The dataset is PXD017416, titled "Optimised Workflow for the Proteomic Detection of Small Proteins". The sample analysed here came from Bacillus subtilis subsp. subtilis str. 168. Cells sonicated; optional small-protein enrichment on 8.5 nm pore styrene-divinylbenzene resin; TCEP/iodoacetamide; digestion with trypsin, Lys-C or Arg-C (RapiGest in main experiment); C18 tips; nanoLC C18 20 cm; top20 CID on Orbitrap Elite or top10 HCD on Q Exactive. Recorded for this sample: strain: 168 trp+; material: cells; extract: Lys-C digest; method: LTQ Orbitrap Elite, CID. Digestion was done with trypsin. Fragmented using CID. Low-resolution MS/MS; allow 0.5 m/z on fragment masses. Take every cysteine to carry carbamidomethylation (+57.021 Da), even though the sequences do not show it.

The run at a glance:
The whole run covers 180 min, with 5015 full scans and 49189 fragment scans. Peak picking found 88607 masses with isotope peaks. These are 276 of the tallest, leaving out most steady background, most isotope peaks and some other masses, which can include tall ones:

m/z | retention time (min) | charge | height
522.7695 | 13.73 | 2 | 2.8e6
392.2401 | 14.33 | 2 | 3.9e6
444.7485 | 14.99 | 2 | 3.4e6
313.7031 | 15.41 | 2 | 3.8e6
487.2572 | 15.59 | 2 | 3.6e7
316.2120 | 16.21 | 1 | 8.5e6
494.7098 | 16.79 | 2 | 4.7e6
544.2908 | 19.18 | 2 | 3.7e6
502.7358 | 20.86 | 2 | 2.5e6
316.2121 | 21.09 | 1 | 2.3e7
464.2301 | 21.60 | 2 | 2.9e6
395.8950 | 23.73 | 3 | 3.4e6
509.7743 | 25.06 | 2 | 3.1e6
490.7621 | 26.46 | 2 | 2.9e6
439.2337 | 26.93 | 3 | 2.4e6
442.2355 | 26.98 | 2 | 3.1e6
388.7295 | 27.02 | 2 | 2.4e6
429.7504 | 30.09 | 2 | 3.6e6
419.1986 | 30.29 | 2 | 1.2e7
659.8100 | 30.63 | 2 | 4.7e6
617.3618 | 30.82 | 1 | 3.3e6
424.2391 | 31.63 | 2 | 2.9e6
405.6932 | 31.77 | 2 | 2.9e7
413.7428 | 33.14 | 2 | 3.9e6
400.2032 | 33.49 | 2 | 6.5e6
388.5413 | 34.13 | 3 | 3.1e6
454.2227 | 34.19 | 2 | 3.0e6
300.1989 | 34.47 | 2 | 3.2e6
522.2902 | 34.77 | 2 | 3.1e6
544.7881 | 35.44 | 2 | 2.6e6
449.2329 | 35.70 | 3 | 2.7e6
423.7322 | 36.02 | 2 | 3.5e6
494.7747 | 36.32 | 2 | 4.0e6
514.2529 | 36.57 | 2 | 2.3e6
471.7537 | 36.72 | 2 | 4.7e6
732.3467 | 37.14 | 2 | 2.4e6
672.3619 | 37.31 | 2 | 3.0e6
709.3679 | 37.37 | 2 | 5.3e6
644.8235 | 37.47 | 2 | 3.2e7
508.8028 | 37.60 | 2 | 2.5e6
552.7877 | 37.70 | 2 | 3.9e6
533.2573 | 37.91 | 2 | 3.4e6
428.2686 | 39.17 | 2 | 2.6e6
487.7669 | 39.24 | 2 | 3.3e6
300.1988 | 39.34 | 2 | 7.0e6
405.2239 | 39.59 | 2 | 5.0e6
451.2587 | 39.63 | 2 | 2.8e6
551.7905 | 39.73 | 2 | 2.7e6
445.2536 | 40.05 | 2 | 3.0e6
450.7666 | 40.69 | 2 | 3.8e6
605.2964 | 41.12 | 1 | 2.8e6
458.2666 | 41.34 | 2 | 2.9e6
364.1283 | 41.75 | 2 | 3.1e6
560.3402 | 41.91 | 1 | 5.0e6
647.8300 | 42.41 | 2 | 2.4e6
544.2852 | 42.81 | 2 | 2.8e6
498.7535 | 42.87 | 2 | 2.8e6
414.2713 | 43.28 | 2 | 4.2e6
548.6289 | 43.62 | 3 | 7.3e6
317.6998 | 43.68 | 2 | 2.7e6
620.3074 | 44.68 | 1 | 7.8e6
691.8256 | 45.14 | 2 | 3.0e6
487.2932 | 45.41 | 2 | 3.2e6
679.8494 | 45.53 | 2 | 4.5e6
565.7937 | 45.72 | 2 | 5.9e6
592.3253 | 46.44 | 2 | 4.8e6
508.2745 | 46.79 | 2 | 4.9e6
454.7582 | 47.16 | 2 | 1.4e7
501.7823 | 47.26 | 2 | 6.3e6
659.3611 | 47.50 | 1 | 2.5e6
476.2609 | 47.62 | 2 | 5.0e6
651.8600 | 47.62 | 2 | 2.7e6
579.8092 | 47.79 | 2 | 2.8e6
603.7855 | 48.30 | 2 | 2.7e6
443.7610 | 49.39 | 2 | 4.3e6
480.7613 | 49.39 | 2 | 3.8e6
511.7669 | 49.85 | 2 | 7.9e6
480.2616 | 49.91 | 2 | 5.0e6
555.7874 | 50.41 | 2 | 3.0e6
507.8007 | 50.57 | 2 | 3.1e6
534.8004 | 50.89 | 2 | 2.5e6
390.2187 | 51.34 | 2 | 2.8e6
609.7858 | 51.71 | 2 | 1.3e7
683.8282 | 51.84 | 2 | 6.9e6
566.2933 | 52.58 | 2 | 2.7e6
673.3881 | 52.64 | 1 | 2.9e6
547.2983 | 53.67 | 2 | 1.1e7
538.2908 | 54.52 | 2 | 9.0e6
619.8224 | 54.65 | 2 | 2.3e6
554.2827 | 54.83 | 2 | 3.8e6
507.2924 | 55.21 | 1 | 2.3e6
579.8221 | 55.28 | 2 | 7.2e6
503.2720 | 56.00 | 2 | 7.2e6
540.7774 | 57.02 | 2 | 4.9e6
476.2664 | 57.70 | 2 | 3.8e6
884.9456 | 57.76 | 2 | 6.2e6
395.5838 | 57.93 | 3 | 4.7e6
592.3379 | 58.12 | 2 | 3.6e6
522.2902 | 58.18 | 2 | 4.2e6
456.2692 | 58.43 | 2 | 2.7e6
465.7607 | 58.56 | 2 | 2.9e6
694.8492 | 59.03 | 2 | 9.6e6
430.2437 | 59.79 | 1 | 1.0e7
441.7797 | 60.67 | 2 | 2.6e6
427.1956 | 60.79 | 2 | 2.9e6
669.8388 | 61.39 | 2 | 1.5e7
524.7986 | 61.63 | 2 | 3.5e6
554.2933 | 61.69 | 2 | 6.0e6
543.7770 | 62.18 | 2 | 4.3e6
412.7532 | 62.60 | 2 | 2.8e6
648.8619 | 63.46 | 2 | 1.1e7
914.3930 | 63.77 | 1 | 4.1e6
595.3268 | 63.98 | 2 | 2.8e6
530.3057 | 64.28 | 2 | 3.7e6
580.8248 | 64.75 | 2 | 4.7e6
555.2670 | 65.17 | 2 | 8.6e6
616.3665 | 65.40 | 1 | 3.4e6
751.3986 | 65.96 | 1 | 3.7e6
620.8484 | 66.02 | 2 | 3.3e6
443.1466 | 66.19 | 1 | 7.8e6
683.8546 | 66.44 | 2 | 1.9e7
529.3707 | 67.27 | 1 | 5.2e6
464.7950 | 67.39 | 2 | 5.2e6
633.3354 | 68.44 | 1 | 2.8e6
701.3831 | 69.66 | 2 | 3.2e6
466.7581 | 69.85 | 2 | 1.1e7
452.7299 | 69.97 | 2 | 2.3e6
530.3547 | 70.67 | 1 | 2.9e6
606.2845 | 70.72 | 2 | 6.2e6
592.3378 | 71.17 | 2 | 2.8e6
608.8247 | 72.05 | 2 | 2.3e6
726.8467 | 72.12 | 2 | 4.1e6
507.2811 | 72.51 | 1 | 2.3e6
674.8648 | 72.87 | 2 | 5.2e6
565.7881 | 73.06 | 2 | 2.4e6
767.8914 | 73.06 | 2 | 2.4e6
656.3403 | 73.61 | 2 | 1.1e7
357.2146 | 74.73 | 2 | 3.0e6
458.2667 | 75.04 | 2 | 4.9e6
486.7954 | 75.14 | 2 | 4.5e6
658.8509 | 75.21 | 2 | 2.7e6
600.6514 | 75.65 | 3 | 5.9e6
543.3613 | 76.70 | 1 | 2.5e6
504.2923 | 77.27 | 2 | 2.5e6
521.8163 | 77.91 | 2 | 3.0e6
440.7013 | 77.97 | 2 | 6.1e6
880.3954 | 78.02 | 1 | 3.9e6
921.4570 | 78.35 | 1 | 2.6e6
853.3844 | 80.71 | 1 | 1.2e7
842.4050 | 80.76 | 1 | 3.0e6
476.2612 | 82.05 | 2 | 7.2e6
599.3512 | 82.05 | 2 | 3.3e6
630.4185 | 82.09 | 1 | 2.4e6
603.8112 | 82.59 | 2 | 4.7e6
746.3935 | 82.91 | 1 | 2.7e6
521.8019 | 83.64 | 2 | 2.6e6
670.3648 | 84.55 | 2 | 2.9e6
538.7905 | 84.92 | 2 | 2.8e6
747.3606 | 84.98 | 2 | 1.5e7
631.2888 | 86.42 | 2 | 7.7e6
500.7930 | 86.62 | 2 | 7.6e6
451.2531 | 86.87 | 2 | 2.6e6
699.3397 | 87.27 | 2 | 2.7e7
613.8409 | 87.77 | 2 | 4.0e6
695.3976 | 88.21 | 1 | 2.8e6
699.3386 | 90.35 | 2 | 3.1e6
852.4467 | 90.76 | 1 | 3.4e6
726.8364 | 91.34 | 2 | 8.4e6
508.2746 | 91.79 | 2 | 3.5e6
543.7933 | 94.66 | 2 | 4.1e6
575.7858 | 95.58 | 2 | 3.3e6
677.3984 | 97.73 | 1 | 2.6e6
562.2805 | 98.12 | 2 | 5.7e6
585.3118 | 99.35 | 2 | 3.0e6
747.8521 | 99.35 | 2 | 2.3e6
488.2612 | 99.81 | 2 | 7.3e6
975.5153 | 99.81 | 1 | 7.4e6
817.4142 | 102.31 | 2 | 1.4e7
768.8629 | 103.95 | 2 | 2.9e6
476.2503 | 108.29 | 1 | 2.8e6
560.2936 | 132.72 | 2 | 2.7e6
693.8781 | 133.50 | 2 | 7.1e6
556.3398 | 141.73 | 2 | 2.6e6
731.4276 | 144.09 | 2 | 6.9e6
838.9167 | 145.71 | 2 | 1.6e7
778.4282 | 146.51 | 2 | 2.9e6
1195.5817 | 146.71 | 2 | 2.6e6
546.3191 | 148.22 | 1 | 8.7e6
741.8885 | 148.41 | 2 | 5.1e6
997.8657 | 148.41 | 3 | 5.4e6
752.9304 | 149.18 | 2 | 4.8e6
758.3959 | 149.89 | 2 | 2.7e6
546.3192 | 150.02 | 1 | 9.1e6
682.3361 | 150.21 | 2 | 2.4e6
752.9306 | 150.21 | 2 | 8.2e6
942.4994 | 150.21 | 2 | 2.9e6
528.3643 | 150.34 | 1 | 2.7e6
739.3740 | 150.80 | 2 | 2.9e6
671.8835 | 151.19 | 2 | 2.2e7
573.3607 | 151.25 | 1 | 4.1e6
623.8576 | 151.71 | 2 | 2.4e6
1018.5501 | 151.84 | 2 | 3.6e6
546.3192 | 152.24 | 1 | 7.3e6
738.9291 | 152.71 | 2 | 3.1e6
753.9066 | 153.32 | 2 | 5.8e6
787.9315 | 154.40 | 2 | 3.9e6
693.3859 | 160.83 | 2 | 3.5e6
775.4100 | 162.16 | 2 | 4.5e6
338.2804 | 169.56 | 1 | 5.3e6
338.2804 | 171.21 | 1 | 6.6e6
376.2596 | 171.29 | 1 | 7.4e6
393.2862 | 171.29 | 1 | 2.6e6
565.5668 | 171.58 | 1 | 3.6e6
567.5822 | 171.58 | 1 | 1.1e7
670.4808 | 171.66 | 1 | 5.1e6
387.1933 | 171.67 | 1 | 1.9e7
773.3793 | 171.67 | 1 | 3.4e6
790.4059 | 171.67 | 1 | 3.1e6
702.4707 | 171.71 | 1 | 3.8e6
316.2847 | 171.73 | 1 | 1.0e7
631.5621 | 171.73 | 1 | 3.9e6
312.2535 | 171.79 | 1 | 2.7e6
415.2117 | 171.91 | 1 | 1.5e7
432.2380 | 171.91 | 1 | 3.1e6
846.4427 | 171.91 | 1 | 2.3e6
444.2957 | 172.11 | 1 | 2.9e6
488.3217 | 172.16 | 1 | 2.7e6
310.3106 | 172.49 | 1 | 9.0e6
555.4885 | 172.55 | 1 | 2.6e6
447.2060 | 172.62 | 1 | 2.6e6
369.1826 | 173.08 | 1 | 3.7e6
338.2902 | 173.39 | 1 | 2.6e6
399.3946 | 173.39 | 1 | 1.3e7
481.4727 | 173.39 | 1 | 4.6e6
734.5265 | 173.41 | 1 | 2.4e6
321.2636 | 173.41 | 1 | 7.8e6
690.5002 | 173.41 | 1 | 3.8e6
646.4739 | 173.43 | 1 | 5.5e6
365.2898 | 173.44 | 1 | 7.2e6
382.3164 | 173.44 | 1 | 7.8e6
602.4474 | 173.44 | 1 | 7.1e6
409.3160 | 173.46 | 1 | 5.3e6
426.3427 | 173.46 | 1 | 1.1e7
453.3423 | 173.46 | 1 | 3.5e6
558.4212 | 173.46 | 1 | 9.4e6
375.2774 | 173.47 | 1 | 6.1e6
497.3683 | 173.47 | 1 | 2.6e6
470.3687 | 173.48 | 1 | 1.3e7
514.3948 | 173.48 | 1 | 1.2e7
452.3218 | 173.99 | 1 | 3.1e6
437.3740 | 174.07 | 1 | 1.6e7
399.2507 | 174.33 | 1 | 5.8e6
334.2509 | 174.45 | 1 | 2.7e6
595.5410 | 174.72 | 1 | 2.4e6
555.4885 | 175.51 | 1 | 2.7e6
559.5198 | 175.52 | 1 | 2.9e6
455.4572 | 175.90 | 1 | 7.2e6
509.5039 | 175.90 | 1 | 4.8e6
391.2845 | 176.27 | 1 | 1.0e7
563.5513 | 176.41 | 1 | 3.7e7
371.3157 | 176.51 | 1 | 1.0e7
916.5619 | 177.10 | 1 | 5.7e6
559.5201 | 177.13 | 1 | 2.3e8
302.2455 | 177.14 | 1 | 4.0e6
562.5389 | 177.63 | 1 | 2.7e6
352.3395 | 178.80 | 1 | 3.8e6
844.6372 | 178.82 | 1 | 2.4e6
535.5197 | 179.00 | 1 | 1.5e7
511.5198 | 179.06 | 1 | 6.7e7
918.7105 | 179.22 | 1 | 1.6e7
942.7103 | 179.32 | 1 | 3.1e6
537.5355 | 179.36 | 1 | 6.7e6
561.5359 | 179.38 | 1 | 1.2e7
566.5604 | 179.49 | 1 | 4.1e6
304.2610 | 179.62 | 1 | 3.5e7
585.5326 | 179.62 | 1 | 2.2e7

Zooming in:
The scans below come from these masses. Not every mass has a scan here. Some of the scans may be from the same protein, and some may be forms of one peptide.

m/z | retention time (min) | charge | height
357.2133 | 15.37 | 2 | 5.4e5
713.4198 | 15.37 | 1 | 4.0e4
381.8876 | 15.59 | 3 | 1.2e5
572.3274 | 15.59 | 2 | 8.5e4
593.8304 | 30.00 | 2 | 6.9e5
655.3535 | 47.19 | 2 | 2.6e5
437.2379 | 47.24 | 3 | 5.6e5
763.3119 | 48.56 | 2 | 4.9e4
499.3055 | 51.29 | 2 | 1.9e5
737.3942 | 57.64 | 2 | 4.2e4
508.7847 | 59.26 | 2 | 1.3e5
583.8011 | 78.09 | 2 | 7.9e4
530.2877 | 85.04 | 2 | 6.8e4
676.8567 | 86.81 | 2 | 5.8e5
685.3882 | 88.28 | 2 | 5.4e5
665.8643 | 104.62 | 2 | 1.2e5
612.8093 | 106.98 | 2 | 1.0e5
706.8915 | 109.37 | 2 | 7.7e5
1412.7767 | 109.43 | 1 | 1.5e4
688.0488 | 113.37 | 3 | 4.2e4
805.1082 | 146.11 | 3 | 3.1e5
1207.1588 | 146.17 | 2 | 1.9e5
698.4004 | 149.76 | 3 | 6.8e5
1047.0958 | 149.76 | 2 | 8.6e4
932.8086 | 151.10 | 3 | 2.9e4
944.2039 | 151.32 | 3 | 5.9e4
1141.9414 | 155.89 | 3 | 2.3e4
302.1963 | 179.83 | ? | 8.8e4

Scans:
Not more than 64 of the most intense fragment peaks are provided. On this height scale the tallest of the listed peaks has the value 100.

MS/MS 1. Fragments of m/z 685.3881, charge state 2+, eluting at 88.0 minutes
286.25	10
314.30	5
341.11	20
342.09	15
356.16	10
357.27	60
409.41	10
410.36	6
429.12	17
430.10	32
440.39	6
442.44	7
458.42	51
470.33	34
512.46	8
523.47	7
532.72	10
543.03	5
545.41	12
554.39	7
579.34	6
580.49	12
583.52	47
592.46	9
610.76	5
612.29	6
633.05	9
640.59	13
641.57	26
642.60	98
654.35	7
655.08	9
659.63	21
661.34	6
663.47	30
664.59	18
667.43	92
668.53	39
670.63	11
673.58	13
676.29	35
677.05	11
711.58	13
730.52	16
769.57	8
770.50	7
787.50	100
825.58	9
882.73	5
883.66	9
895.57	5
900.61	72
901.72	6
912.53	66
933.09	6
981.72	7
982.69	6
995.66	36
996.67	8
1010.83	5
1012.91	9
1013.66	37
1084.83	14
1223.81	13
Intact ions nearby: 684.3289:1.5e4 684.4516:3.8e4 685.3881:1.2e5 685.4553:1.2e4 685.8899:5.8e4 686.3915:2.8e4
Shortlist:
* DAVAIIGANSTPLK (99%)
Source protein: NADH dehydrogenase-like protein YjlD (yjlD, P80861)
Peak assignments: {"286.25": "b3", "357.27": "b4 or y3", "440.39": "y4-H2O", "442.44": "a5", "458.42": "y4", "470.33": "b5", "543.03": "y11(2+)", "545.41": "y5", "583.52": "b6", "592.46": "y12(2+)", "640.59": "b7", "659.63": "y6", "676.29": "precursor-H2O(2+)", "711.58": "b8", "730.52": "y7", "769.57": "y8-H2O", "787.50": "y8", "825.58": "b9", "882.73": "y9-H2O", "883.66": "y9-NH3", "895.57": "b10-NH3", "900.61": "y9", "901.72": "y9 M+1", "912.53": "b10", "995.66": "b11-H2O or y10-H2O", "1013.66": "y10", "1084.83": "y11", "1223.81": "b13"}

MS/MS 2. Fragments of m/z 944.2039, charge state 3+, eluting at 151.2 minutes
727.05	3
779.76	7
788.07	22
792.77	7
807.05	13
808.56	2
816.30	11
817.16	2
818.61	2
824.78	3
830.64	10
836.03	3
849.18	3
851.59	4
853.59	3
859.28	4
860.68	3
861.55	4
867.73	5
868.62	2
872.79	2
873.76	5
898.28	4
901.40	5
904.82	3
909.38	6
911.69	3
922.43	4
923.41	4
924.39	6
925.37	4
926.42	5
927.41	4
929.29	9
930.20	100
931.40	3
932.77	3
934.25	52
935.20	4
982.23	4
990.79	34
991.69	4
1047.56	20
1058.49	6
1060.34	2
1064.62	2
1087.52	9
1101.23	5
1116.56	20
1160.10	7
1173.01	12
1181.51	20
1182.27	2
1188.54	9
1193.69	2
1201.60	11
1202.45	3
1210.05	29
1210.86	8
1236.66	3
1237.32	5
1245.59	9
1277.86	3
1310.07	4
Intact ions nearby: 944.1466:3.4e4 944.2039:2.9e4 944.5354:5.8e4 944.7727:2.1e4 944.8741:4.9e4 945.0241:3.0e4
Shortlist:
* LVEAGPK(carb)ILPVLPDDLIERATASLEK (20%)
* (carb)-LVEAGPKILPVLPDDLIERATASLEK (15%)
These differ only in where the modification sits.
Source protein: NADH dehydrogenase-like protein YjlD (yjlD, P80861), if the peptide is right
Peak assignments under the best match: {"788.07": "y21(3+)", "807.05": "y22(3+)", "830.64": "y23(3+)", "851.59": "b8", "934.25": "y17(2+)", "990.79": "y18(2+)", "1047.56": "y19(2+) or b19-H2O(2+)", "1181.51": "y21(2+)", "1210.05": "y22(2+)", "1245.59": "y23(2+)"}

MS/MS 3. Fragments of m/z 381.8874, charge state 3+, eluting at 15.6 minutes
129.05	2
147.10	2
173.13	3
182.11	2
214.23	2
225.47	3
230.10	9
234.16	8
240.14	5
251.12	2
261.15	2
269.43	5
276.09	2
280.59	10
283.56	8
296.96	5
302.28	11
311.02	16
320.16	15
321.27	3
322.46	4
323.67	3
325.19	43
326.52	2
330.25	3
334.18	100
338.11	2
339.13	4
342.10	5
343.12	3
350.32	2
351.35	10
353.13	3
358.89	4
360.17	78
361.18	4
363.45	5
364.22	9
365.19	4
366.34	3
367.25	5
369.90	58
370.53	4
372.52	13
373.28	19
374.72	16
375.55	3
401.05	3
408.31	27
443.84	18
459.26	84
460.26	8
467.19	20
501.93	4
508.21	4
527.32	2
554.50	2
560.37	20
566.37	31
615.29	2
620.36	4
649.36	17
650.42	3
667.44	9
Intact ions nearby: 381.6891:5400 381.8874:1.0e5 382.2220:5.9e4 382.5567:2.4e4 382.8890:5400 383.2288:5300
Shortlist:
* EQARVTVVNK (99%)
Source protein: NADH dehydrogenase-like protein YjlD (yjlD, P80861)
Peak assignments: {"147.10": "y1", "230.10": "a2 or y4(2+)", "261.15": "y2", "280.59": "y5(2+)", "283.56": "b5-H2O(2+)", "311.02": "b3-H2O", "330.25": "y6(2+)", "334.18": "b6-H2O(2+)", "360.17": "y3", "361.18": "y3 M+1", "408.31": "y7(2+)", "443.84": "y8(2+)", "459.26": "y4", "460.26": "y4 M+1", "467.19": "b4-H2O", "560.37": "y5"}

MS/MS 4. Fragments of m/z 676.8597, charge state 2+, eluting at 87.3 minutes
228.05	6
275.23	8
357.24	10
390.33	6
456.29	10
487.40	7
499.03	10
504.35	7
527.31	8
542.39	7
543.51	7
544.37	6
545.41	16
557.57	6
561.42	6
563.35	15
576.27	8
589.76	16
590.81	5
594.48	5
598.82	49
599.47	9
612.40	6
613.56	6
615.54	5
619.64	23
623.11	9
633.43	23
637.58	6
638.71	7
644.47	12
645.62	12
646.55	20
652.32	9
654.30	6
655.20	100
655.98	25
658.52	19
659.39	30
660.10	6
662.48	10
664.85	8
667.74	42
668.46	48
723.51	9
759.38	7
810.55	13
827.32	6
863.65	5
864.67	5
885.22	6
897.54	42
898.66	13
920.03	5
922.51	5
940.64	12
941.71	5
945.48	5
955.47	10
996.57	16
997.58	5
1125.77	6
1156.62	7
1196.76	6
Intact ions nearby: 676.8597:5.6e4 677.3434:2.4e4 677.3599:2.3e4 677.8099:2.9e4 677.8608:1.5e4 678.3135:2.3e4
Shortlist:
* (carb)-IAEVSSFSVDKK (85%)
Source protein: NADH dehydrogenase-like protein YjlD (yjlD, P80861)
Peak assignments: {"228.05": "b2", "275.23": "y2", "357.24": "b3", "390.33": "y3", "456.29": "b4", "499.03": "y9(2+)", "563.35": "y10(2+)", "576.27": "y5", "598.82": "y11(2+)", "612.40": "b6-H2O", "667.74": "precursor-H2O(2+)", "723.51": "y6", "759.38": "b7-H2O", "810.55": "y7", "897.54": "y8", "898.66": "y8 M+1", "945.48": "b9-H2O", "996.57": "y9", "997.58": "y9 M+1", "1125.77": "y10", "1196.76": "y11"}

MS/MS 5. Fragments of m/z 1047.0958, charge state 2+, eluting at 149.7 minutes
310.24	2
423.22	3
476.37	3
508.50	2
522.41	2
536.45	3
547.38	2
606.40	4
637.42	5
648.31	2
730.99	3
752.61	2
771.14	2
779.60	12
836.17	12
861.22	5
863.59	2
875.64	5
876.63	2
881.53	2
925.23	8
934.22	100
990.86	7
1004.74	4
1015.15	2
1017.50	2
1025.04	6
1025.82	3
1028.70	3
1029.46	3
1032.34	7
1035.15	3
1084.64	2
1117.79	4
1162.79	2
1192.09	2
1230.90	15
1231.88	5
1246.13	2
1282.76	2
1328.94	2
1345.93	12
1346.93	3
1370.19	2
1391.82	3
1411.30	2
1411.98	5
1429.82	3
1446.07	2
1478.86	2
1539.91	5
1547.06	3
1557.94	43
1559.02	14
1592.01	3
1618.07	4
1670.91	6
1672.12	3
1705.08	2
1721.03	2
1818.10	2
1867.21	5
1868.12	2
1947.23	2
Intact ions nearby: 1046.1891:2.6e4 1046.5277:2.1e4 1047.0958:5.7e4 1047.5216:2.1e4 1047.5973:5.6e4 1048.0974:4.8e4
Shortlist:
* ILPVLPDDLIERATASLEK (99%)
Source protein: NADH dehydrogenase-like protein YjlD (yjlD, P80861)
Peak assignments: {"476.37": "y4", "508.50": "a5", "536.45": "b5", "547.38": "y5", "730.99": "y13(2+)", "779.60": "y14(2+)", "836.17": "y15(2+)", "863.59": "b8", "875.64": "y8", "876.63": "y8 M+1", "925.23": "y17-H2O(2+)", "934.22": "y17(2+)", "990.86": "y18(2+)", "1004.74": "y9", "1117.79": "y10", "1230.90": "y11", "1231.88": "y11 M+1", "1345.93": "y12", "1446.07": "b13", "1539.91": "y14-H2O", "1547.06": "b14", "1557.94": "y14", "1559.02": "y14 M+1", "1618.07": "b15", "1670.91": "y15", "1705.08": "b16", "1867.21": "y17", "1868.12": "y17 M+1", "1947.23": "b18"}

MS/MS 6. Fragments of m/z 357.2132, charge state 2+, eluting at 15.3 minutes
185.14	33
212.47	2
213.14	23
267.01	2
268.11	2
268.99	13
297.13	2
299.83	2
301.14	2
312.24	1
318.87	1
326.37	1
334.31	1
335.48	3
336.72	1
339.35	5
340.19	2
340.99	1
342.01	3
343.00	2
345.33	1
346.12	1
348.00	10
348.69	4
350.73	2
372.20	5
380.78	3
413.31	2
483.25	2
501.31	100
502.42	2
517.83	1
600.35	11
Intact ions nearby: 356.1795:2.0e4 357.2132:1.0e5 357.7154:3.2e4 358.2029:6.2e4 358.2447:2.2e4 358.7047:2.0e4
Shortlist:
* LVEAGPK (98%)
Source protein: NADH dehydrogenase-like protein YjlD (yjlD, P80861)
Peak assignments: {"185.14": "a2", "213.14": "b2", "301.14": "y3", "348.00": "precursor-H2O(2+)", "372.20": "y4", "501.31": "y5", "502.42": "y5 M+1", "600.35": "y6"}

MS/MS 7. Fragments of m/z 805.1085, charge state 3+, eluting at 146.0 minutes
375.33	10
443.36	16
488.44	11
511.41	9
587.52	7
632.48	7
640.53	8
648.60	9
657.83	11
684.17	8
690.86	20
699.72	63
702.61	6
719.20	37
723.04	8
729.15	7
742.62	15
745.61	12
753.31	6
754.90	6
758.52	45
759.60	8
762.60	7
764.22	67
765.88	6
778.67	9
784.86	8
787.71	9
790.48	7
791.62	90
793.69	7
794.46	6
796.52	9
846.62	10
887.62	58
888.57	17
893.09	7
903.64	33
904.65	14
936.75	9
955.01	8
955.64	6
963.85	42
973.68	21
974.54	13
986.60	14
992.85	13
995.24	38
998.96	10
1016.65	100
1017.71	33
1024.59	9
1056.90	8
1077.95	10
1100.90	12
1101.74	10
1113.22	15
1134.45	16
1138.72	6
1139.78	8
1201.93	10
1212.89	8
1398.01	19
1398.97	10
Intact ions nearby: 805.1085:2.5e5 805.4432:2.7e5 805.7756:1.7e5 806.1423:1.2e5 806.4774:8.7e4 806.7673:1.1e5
Shortlist:
* (carb)-RGVEFLTGLPVTNVEGNVIDLK (75%)
Source protein: NADH dehydrogenase-like protein YjlD (yjlD, P80861), if the peptide is right
Peak assignments: {"375.33": "y3", "488.44": "y4", "587.52": "y5", "632.48": "b5", "648.60": "b12-H2O(2+)", "657.83": "b12(2+)", "699.72": "y13(2+)", "745.61": "b6", "758.52": "y7", "759.60": "y7 M+1", "764.22": "b14(2+)", "784.86": "y15(2+)", "846.62": "b7", "887.62": "y8", "888.57": "y8 M+1", "903.64": "b8", "904.65": "b8 M+1", "963.85": "b18(2+)", "986.60": "y9", "1016.65": "b9", "1017.71": "b9 M+1", "1077.95": "b20(2+)", "1100.90": "y10", "1101.74": "y10 M+1", "1134.45": "b21(2+)", "1201.93": "y11", "1212.89": "b11", "1398.01": "y13", "1398.97": "y13 M+1"}

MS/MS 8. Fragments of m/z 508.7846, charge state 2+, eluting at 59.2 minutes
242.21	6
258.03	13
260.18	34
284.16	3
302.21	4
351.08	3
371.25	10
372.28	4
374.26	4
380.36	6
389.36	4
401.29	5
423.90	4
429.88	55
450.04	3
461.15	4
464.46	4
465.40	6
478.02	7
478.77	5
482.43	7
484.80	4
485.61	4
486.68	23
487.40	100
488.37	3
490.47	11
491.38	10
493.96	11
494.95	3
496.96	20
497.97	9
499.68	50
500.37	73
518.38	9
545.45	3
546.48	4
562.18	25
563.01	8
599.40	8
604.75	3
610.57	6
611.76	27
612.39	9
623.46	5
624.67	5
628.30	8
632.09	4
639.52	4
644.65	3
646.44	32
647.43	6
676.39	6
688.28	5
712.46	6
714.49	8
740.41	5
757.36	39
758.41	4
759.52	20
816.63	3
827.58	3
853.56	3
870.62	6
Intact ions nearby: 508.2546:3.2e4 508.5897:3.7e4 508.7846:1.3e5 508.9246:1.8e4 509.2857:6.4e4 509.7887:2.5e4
Shortlist:
* EQLEKELK (98%)
Source protein: Cell division protein DivIC (divIC, P37471)
Peak assignments: {"242.21": "y2-H2O", "258.03": "b2", "260.18": "y2", "371.25": "b3", "389.36": "y3", "499.68": "precursor-H2O(2+)", "628.30": "b5", "646.44": "y5", "647.43": "y5 M+1", "740.41": "b6-NH3", "757.36": "b6", "758.41": "b6 M+1", "759.52": "y6"}

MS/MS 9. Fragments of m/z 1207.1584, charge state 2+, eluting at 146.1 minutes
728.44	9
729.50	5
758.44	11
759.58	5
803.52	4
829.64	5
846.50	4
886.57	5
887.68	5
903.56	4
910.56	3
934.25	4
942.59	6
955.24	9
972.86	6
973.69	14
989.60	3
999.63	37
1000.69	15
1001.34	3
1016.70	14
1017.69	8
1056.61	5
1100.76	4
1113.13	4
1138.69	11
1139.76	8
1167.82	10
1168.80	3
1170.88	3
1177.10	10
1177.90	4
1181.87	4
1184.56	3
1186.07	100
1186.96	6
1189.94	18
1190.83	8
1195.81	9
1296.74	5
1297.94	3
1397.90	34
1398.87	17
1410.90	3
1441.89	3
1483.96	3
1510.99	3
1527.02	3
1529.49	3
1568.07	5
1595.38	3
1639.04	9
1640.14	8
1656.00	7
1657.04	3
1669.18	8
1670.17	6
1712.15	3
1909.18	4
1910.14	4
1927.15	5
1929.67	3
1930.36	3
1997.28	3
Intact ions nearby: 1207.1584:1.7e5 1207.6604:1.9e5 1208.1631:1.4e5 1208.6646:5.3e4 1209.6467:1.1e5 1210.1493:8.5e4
Shortlist:
* (carb)-RGVEFLTGLPVTNVEGNVIDLK (30%)
Source protein: NADH dehydrogenase-like protein YjlD (yjlD, P80861), if the peptide is right
Peak assignments: {"728.44": "b6-NH3", "729.50": "b6-NH3 M+1", "758.44": "y7", "759.58": "y7 M+1", "829.64": "b7-NH3", "846.50": "b7", "886.57": "b8-NH3", "887.68": "y8", "903.56": "b8", "999.63": "b9-NH3", "1000.69": "b9-NH3 M+1", "1016.70": "b9", "1017.69": "b9 M+1", "1100.76": "y10", "1195.81": "b11-NH3", "1296.74": "b12-NH3", "1397.90": "y13", "1398.87": "y13 M+1", "1410.90": "b13-NH3", "1510.99": "y14", "1527.02": "b14", "1568.07": "y15", "1639.04": "b15-NH3", "1640.14": "b15-NH3 M+1", "1656.00": "b15", "1657.04": "b15 M+1", "1909.18": "b18-NH3", "1910.14": "b18-NH3 M+1"}

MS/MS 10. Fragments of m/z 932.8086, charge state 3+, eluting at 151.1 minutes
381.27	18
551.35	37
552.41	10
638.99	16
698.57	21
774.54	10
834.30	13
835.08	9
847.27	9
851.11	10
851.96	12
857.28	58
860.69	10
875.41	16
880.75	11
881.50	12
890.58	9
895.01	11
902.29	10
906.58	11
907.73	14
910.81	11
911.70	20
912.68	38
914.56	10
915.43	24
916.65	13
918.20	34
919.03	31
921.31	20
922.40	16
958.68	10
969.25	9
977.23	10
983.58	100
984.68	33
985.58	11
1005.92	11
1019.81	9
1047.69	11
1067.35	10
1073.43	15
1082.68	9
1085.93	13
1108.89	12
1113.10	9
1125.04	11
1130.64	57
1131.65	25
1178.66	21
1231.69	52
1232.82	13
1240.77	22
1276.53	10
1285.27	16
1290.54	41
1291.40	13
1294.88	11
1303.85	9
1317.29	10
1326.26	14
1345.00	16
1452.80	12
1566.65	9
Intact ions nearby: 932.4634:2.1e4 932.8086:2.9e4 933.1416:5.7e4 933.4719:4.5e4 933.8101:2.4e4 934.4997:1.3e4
Shortlist:
* (carb)-LTALGEHFAPTLSALTGDEMFPHVAK (35%)
Source protein: UPF0637 protein YktB (yktB, Q45498), if the peptide is right
Peak assignments: {"551.35": "y5", "552.41": "y5 M+1", "698.57": "y6", "774.54": "b15-H2O(2+)", "834.30": "b16(2+)", "860.69": "b24(3+)", "907.73": "y17(2+)", "912.68": "b8", "958.68": "y8", "983.58": "b9", "1073.43": "y9", "1130.64": "y10", "1131.65": "y10 M+1", "1231.69": "y11", "1232.82": "y11 M+1", "1240.77": "b23(2+)", "1290.54": "b24(2+)", "1294.88": "b12", "1345.00": "y12", "1452.80": "b14"}

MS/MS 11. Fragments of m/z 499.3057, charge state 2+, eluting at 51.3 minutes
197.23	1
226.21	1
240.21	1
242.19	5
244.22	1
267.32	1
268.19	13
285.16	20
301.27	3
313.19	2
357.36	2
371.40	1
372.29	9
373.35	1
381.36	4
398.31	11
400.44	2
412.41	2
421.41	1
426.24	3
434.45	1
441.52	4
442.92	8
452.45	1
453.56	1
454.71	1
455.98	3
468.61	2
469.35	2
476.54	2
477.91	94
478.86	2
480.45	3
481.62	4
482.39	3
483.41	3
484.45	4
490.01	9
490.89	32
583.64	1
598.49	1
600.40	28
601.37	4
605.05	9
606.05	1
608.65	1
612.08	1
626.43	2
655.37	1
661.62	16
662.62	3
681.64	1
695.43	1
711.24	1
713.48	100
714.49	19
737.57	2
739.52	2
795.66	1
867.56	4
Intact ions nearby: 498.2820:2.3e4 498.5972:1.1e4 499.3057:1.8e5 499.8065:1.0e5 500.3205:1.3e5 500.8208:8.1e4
Relative to scan 6, the neutral mass is about 284.19 Da heavier. Shared peaks include that scan's y3, y4 and y6.
Shortlist:
* LK(carb)LVEAGPK (80%)
* (carb)-LKLVEAGPK (10%)
These differ only in where the modification sits.
Source protein: NADH dehydrogenase-like protein YjlD (yjlD, P80861)
Peak assignments under the best match: {"242.19": "y5-H2O(2+)", "268.19": "b2-NH3", "285.16": "b2", "301.27": "y3", "357.36": "y7(2+)", "372.29": "y4", "373.35": "y4 M+1", "381.36": "b3-NH3", "398.31": "b3", "442.92": "y8(2+)", "480.45": "b4-NH3", "600.40": "y6", "601.37": "y6 M+1", "713.48": "y7", "714.49": "y7 M+1", "867.56": "y8-NH3"}

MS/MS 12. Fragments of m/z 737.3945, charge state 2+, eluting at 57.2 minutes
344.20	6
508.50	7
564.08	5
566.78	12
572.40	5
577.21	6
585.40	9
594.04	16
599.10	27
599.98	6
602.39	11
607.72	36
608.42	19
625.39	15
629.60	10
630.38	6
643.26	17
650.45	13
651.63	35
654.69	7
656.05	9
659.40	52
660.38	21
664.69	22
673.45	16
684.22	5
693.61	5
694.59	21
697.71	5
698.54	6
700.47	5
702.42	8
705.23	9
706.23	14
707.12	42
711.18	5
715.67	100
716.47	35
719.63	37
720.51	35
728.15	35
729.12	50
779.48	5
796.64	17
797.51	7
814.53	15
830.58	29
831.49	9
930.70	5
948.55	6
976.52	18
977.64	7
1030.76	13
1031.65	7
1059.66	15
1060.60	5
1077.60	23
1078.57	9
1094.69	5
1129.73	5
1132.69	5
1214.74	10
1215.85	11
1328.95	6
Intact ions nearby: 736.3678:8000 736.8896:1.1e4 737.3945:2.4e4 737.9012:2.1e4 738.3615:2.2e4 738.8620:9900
Shortlist:
* (carb)-EASNVRYLTHIK (55%)
Source protein: NADH dehydrogenase-like protein YjlD (yjlD, P80861), if the peptide is right
Peak assignments: {"572.40": "y9(2+)", "607.72": "b10(2+)", "651.63": "y11(2+)", "700.47": "b6", "728.15": "precursor-H2O(2+)", "930.70": "y7", "948.55": "a8", "976.52": "b8", "977.64": "b8 M+1", "1059.66": "b9-H2O", "1077.60": "b9", "1078.57": "b9 M+1", "1214.74": "b10"}

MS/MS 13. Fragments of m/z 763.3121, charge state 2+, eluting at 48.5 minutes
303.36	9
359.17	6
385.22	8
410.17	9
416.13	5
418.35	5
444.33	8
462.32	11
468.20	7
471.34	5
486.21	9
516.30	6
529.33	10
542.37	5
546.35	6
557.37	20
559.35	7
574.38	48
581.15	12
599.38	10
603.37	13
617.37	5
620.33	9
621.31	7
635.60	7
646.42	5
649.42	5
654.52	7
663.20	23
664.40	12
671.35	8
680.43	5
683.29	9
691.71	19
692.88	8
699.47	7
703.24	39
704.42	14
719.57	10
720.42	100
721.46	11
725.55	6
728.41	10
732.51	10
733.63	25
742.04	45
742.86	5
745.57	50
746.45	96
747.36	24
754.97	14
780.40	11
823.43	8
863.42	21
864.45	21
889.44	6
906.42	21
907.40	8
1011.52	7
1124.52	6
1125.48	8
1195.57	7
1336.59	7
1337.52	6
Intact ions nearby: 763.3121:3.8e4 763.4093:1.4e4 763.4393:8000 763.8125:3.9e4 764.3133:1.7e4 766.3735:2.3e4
Shortlist:
* (carb)-TGEANFCPNCGQK (35%)
Source protein: Uncharacterized protein YdjI (ydjI, O34789), if the peptide is right
Peak assignments: {"516.30": "b5", "663.20": "b6", "703.24": "y6", "704.42": "y6 M+1", "823.43": "b7", "863.42": "y7", "1124.52": "y9", "1195.57": "y10"}

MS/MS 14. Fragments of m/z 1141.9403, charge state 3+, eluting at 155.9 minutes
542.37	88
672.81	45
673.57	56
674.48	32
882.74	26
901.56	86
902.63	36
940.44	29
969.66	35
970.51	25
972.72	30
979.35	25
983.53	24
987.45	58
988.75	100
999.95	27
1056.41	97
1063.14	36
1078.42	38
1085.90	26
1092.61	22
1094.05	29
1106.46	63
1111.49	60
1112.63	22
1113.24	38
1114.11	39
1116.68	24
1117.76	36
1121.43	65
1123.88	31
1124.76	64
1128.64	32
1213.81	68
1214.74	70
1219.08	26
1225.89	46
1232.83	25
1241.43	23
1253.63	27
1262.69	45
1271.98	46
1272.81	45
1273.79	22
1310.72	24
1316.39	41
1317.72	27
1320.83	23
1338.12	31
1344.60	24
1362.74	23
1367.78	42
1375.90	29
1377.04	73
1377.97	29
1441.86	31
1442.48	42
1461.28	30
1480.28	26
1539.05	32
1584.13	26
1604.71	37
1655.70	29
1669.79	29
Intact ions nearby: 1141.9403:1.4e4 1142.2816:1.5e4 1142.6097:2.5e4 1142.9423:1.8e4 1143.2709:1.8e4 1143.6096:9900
Shortlist:
* (carb)-TKNEADATILIGGGGLTGVELVGELADIMPNLAK (30%)
Source protein: NADH dehydrogenase-like protein YjlD (yjlD, P80861), if the peptide is right
Peak assignments: {"542.37": "y5", "673.57": "y6", "674.48": "y6 M+1", "901.56": "y8", "902.63": "y8 M+1", "972.72": "y9", "987.45": "b9", "1085.90": "y10", "1094.05": "y33(3+)", "1106.46": "y23(2+)", "1213.81": "b11", "1214.74": "y11", "1219.08": "y25(2+)", "1271.98": "y12", "1272.81": "y12 M+1", "1310.72": "b13-NH3 or b27-H2O(2+)", "1441.86": "b15 or b29(2+)", "1655.70": "b17"}

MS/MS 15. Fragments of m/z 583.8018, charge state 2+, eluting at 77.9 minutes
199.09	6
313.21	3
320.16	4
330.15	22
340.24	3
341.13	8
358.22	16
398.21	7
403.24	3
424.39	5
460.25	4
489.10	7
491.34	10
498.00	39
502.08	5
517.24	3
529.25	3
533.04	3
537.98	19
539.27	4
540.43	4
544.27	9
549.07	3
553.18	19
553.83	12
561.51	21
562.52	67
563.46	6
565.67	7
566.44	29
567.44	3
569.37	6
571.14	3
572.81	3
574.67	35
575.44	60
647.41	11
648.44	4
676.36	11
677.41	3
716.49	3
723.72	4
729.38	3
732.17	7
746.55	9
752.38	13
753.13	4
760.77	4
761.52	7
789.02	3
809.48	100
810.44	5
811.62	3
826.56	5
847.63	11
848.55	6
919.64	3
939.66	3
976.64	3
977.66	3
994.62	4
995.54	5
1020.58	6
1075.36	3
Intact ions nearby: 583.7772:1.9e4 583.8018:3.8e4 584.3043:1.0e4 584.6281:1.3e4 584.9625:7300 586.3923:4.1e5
Shortlist:
* (carb)-EFTVRWGTK (80%)
Source protein: Uncharacterized protein YdjI (ydjI, O34789), if the peptide is right
Peak assignments: {"320.16": "b2", "403.24": "b3-H2O", "424.39": "y7(2+)", "491.34": "y4", "498.00": "y8(2+)", "574.67": "precursor-H2O(2+)", "647.41": "y5", "676.36": "b5", "677.41": "b5 M+1", "729.38": "y6-NH3", "746.55": "y6", "847.63": "y7", "848.55": "y7 M+1", "919.64": "b7", "976.64": "y8-H2O", "994.62": "y8", "1020.58": "b8"}

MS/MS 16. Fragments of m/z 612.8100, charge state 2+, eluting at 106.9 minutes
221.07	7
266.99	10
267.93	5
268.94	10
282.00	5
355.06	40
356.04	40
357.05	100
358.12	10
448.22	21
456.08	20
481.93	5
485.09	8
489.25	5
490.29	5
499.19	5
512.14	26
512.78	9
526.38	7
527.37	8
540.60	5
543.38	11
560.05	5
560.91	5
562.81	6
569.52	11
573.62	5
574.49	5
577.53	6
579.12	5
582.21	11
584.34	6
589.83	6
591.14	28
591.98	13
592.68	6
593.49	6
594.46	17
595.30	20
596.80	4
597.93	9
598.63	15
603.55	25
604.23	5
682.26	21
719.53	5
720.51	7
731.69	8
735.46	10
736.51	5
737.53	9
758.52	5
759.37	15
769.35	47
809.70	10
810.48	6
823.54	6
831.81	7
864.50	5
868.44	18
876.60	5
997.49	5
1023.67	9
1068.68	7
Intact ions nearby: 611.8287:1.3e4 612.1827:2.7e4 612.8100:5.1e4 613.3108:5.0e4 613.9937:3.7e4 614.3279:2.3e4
Relative to scan 4, this peptide measures about 128.10 Da lighter. The peaks in common include that scan's b3 and b4. Shifted by that mass: that scan's y5 to 448.22 (y4 here), y6 to 595.30 (y5 here), y7 to 682.26 (y6 here), y8 to 769.35 (y7 here), y9 to 868.44 (y8 here).
Shortlist:
* (carb)-IAEVSSFSVDK (90%)
Source protein: NADH dehydrogenase-like protein YjlD (yjlD, P80861)
Peak assignments: {"357.05": "b3", "358.12": "b3 M+1", "448.22": "y4", "456.08": "b4", "499.19": "y9(2+)", "543.38": "b5", "595.30": "y5", "682.26": "y6", "759.37": "b7-H2O", "769.35": "y7", "864.50": "b8", "868.44": "y8", "997.49": "y9"}

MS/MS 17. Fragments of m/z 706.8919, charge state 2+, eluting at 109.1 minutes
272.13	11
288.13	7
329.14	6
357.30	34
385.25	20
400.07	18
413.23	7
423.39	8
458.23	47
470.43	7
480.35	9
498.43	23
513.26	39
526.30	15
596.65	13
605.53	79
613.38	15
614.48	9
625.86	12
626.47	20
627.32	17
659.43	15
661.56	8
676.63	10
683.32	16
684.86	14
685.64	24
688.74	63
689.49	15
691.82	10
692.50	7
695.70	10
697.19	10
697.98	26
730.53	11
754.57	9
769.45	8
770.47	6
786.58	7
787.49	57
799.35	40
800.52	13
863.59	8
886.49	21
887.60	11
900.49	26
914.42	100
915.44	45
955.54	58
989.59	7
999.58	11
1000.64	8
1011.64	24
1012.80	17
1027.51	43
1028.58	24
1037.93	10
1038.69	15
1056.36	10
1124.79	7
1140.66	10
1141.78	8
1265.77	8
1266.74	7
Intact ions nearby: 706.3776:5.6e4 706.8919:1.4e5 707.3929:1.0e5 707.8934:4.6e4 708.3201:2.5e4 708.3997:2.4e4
Against scan 1, the neutral mass is about 43.01 Da heavier. The peaks in common include that scan's y4, y6, y7, y8 and y9. Shifted by that mass: scan 1's b3 to 329.14, b5 to 513.26, b6 to 626.47, b7 to 683.32, b8 to 754.57.
Shortlist:
* (carb)-DAVAIIGANSTPLK (85%)
Source protein: NADH dehydrogenase-like protein YjlD (yjlD, P80861)
Peak assignments: {"329.14": "b3", "357.30": "y3", "400.07": "b4", "458.23": "y4", "513.26": "b5", "626.47": "b6", "659.43": "y6", "683.32": "b7", "697.98": "precursor-H2O(2+)", "730.53": "y7", "754.57": "b8", "769.45": "y8-H2O", "787.49": "y8", "900.49": "y9", "955.54": "b10", "1056.36": "b11"}

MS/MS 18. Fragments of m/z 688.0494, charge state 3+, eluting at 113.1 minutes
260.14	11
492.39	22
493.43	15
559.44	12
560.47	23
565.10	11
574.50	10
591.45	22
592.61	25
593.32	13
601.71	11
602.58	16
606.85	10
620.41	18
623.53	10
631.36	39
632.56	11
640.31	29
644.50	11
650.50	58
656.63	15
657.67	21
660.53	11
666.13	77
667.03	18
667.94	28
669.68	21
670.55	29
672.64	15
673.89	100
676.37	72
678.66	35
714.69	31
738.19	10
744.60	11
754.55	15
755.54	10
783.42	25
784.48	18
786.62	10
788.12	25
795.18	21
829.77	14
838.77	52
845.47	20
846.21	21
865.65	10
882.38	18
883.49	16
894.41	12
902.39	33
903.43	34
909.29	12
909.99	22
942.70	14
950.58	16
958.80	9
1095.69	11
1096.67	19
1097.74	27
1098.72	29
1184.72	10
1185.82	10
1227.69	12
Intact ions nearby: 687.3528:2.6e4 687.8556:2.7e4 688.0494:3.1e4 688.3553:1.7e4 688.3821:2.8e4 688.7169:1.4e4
Shortlist:
* (carb)-TLETFKPVNSGTLASLGRK (80%)
Source protein: NADH dehydrogenase-like protein YjlD (yjlD, P80861), if the peptide is right
Peak assignments: {"560.47": "y5", "601.71": "y12(2+)", "631.36": "y6", "640.31": "y18(3+)", "650.50": "y13(2+)", "714.69": "y14(2+)", "744.60": "y7", "786.62": "b15-H2O(2+)", "788.12": "y15(2+)", "838.77": "y16(2+)", "845.47": "y8", "902.39": "y9", "903.43": "y17(2+)", "958.80": "b18(2+)"}

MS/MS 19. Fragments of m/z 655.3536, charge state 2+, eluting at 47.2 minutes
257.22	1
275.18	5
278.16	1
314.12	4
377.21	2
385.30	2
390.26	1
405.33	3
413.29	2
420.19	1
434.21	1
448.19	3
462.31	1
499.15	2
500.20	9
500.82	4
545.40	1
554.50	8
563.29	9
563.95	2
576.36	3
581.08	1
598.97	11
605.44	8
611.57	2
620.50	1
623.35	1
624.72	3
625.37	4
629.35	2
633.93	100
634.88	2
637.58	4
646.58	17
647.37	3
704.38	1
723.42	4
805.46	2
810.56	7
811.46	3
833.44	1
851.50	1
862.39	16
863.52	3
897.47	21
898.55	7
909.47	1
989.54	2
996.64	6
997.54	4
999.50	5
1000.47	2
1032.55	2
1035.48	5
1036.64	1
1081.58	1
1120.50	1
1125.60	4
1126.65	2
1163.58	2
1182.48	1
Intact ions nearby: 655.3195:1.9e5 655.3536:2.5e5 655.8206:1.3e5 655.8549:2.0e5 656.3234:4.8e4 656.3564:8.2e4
Against scan 4, the neutral mass is about 43.01 Da lighter. The peaks in common include that scan's y5, y6, y7, y8, y9, y10, y10(2+) and y11(2+). Moved by the same mass: that scan's b3 to 314.12.
Shortlist:
* IAEVSSFSVDKK (99%)
Source protein: NADH dehydrogenase-like protein YjlD (yjlD, P80861)
Peak assignments: {"275.18": "y2", "314.12": "b3", "390.26": "y3", "500.20": "b5", "563.29": "y10(2+)", "576.36": "y5", "598.97": "y11(2+)", "646.58": "precursor-H2O(2+)", "723.42": "y6", "810.56": "y7", "811.46": "y7 M+1", "897.47": "y8", "898.55": "y8 M+1", "996.64": "y9", "997.54": "y9 M+1", "1035.48": "b10", "1036.64": "b10 M+1", "1125.60": "y10", "1126.65": "y10 M+1", "1163.58": "b11"}

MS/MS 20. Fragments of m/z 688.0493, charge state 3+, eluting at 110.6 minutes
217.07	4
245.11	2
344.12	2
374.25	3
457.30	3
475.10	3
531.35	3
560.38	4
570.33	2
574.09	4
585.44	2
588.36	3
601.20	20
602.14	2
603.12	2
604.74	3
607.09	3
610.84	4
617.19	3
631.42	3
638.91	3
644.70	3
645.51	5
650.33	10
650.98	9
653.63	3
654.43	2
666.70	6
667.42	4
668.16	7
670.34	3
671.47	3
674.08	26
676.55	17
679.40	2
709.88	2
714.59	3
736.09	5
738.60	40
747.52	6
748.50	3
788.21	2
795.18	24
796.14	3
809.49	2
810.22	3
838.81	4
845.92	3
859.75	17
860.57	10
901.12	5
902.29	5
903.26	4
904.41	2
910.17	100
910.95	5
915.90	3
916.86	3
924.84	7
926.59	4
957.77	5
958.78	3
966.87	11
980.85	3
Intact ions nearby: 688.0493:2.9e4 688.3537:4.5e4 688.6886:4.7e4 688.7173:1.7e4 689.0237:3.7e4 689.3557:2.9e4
Shortlist:
* TLETFK(carb)PVNSGTLASLGRK (70%)
* (carb)-TLETFKPVNSGTLASLGRK (10%)
These differ only in where the modification sits.
Source protein: NADH dehydrogenase-like protein YjlD (yjlD, P80861), if the peptide is right
Peak assignments under the best match: {"344.12": "b3", "560.38": "y5", "631.42": "y6", "650.33": "y13(2+)", "736.09": "y14(2+)", "795.18": "b15(2+)", "809.49": "y15(2+)", "859.75": "y16(2+)"}

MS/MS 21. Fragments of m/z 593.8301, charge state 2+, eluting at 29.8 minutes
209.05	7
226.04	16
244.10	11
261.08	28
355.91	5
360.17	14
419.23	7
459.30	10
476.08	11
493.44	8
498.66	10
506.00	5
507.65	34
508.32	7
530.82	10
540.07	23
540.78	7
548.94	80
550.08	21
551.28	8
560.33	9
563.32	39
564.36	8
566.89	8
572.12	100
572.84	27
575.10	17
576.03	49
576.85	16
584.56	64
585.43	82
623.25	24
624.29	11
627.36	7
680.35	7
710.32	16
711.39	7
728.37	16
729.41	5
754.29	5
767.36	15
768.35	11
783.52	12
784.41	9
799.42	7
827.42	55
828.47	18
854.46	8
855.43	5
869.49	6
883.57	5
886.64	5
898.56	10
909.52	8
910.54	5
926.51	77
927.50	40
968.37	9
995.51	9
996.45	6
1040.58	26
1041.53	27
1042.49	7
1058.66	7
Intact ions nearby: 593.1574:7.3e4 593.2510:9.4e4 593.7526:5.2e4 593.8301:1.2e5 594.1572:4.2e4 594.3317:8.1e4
Compared with scan 3, the neutral mass is about 43.01 Da heavier. Recurring here: scan 3's y2, y3, y4 and y5.
Shortlist:
* (carb)-EQARVTVVNK (75%)
Source protein: NADH dehydrogenase-like protein YjlD (yjlD, P80861), if the peptide is right
Peak assignments: {"244.10": "y2-NH3", "261.08": "y2", "360.17": "y3", "459.30": "y4", "507.65": "y9(2+)", "560.33": "y5", "584.56": "precursor-H2O(2+)", "627.36": "b5", "710.32": "b6-H2O", "728.37": "b6", "729.41": "b6 M+1", "799.42": "a7", "827.42": "b7", "828.47": "b7 M+1", "869.49": "y8-NH3", "886.64": "y8", "909.52": "b8-NH3", "910.54": "b8-NH3 M+1", "926.51": "b8", "927.50": "b8 M+1", "1040.58": "b9"}

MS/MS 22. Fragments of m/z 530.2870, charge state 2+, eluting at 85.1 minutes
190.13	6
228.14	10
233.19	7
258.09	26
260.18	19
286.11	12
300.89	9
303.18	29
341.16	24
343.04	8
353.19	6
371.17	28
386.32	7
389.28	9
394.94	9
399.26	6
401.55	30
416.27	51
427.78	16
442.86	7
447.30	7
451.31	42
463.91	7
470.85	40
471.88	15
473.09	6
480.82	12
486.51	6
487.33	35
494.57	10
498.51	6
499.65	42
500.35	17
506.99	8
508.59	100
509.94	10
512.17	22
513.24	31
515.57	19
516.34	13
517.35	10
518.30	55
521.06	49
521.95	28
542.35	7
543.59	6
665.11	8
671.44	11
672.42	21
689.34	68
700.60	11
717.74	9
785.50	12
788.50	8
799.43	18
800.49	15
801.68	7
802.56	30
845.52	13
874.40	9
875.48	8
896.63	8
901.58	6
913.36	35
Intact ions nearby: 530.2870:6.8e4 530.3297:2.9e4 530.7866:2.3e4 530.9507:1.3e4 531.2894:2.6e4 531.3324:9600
Compared with scan 8, the neutral mass is about 43.00 Da heavier. The peaks in common include that scan's b2, b3, y2 and y3. Moved by the same mass: scan 8's y5 to 689.34, y6 to 802.56.
Shortlist:
* EQLEK(carb)ELK (75%)
Source protein: Cell division protein DivIC (divIC, P37471), if the peptide is right
Peak assignments: {"258.09": "b2", "260.18": "y2", "353.19": "b3-H2O", "371.17": "b3", "389.28": "y3", "500.35": "b4", "521.06": "precursor-H2O(2+)", "542.35": "y4-H2O", "671.44": "b5 or y5-H2O", "689.34": "y5", "802.56": "y6", "913.36": "b7"}

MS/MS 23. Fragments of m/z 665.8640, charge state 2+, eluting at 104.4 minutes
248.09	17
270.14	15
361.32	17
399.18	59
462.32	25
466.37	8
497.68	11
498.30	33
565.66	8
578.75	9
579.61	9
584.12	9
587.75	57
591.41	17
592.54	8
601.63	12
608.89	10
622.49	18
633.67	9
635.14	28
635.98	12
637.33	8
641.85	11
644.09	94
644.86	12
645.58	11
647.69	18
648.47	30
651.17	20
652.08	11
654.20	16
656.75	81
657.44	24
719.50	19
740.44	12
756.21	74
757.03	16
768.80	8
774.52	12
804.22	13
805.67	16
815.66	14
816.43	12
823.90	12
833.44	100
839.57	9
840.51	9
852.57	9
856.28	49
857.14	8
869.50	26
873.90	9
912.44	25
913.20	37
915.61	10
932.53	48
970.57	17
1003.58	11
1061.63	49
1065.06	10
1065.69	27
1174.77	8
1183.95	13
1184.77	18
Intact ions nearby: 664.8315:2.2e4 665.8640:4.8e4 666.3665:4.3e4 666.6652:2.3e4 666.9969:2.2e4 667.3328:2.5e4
Shortlist:
* (carb)-LLEVNQETITK (85%)
Source protein: UPF0637 protein YktB (yktB, Q45498)
Peak assignments: {"248.09": "y2", "270.14": "b2", "361.32": "y3", "399.18": "b3", "462.32": "y4", "498.30": "b4", "587.75": "y10(2+)", "591.41": "y5", "592.54": "y5 M+1", "656.75": "precursor-H2O(2+)", "719.50": "y6", "740.44": "b6", "833.44": "y7", "869.50": "b7", "932.53": "y8", "970.57": "b8", "1061.63": "y9", "1065.69": "b9-H2O", "1174.77": "y10", "1184.77": "b10"}

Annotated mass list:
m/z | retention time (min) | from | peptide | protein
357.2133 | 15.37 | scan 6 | LVEAGPK | yjlD
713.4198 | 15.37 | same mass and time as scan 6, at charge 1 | LVEAGPK | yjlD
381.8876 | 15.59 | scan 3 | EQARVTVVNK | yjlD
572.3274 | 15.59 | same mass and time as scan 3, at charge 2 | EQARVTVVNK | yjlD
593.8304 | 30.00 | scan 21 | (carb)-EQARVTVVNK (uncertain) | yjlD, if the peptide is right
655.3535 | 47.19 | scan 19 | IAEVSSFSVDKK | yjlD
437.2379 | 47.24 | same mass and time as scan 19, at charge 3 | IAEVSSFSVDKK | yjlD
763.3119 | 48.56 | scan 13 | (carb)-TGEANFCPNCGQK (only a guess) | ydjI, if the peptide is right
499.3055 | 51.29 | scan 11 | LK(carb)LVEAGPK (site uncertain) | yjlD
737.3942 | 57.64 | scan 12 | (carb)-EASNVRYLTHIK (uncertain) | yjlD, if the peptide is right
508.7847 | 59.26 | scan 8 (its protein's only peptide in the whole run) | EQLEKELK | divIC (rests on one peptide)
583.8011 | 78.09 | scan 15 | (carb)-EFTVRWGTK (uncertain) | ydjI, if the peptide is right
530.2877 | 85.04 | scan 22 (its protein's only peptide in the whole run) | EQLEK(carb)ELK (uncertain) | divIC, if the peptide is right (rests on one peptide)
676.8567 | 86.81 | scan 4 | (carb)-IAEVSSFSVDKK | yjlD
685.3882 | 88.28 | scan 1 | DAVAIIGANSTPLK | yjlD
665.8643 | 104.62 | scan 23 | (carb)-LLEVNQETITK | yktB
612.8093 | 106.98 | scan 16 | (carb)-IAEVSSFSVDK | yjlD
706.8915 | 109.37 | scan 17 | (carb)-DAVAIIGANSTPLK | yjlD
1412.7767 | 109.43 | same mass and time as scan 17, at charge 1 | (carb)-DAVAIIGANSTPLK | yjlD
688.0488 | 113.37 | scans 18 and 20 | (carb)-TLETFKPVNSGTLASLGRK (uncertain) | yjlD, if the peptide is right
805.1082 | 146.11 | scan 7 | (carb)-RGVEFLTGLPVTNVEGNVIDLK (uncertain) | yjlD, if the peptide is right
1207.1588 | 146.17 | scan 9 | (carb)-RGVEFLTGLPVTNVEGNVIDLK (only a guess) | yjlD, if the peptide is right
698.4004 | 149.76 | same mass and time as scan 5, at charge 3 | ILPVLPDDLIERATASLEK | yjlD
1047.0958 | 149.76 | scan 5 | ILPVLPDDLIERATASLEK | yjlD
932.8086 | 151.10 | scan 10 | (carb)-LTALGEHFAPTLSALTGDEMFPHVAK (only a guess) | yktB, if the peptide is right
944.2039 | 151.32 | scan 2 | LVEAGPK(carb)ILPVLPDDLIERATASLEK (only a guess) | yjlD, if the peptide is right
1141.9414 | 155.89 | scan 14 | (carb)-TKNEADATILIGGGGLTGVELVGELADIMPNLAK (only a guess) | yjlD, if the peptide is right
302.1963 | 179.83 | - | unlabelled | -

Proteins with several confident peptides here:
- Scans 1, 3, 4, 5, 6, 11, 16, 17 and 19: 7 peptides of NADH dehydrogenase-like protein YjlD (yjlD, P80861). These scans cover residues 28-37, 77-88, 193-220 and 352-365 of its 392 residues. Scans 2, 7, 9, 12, 14, 18, 20 and 21 may belong here too.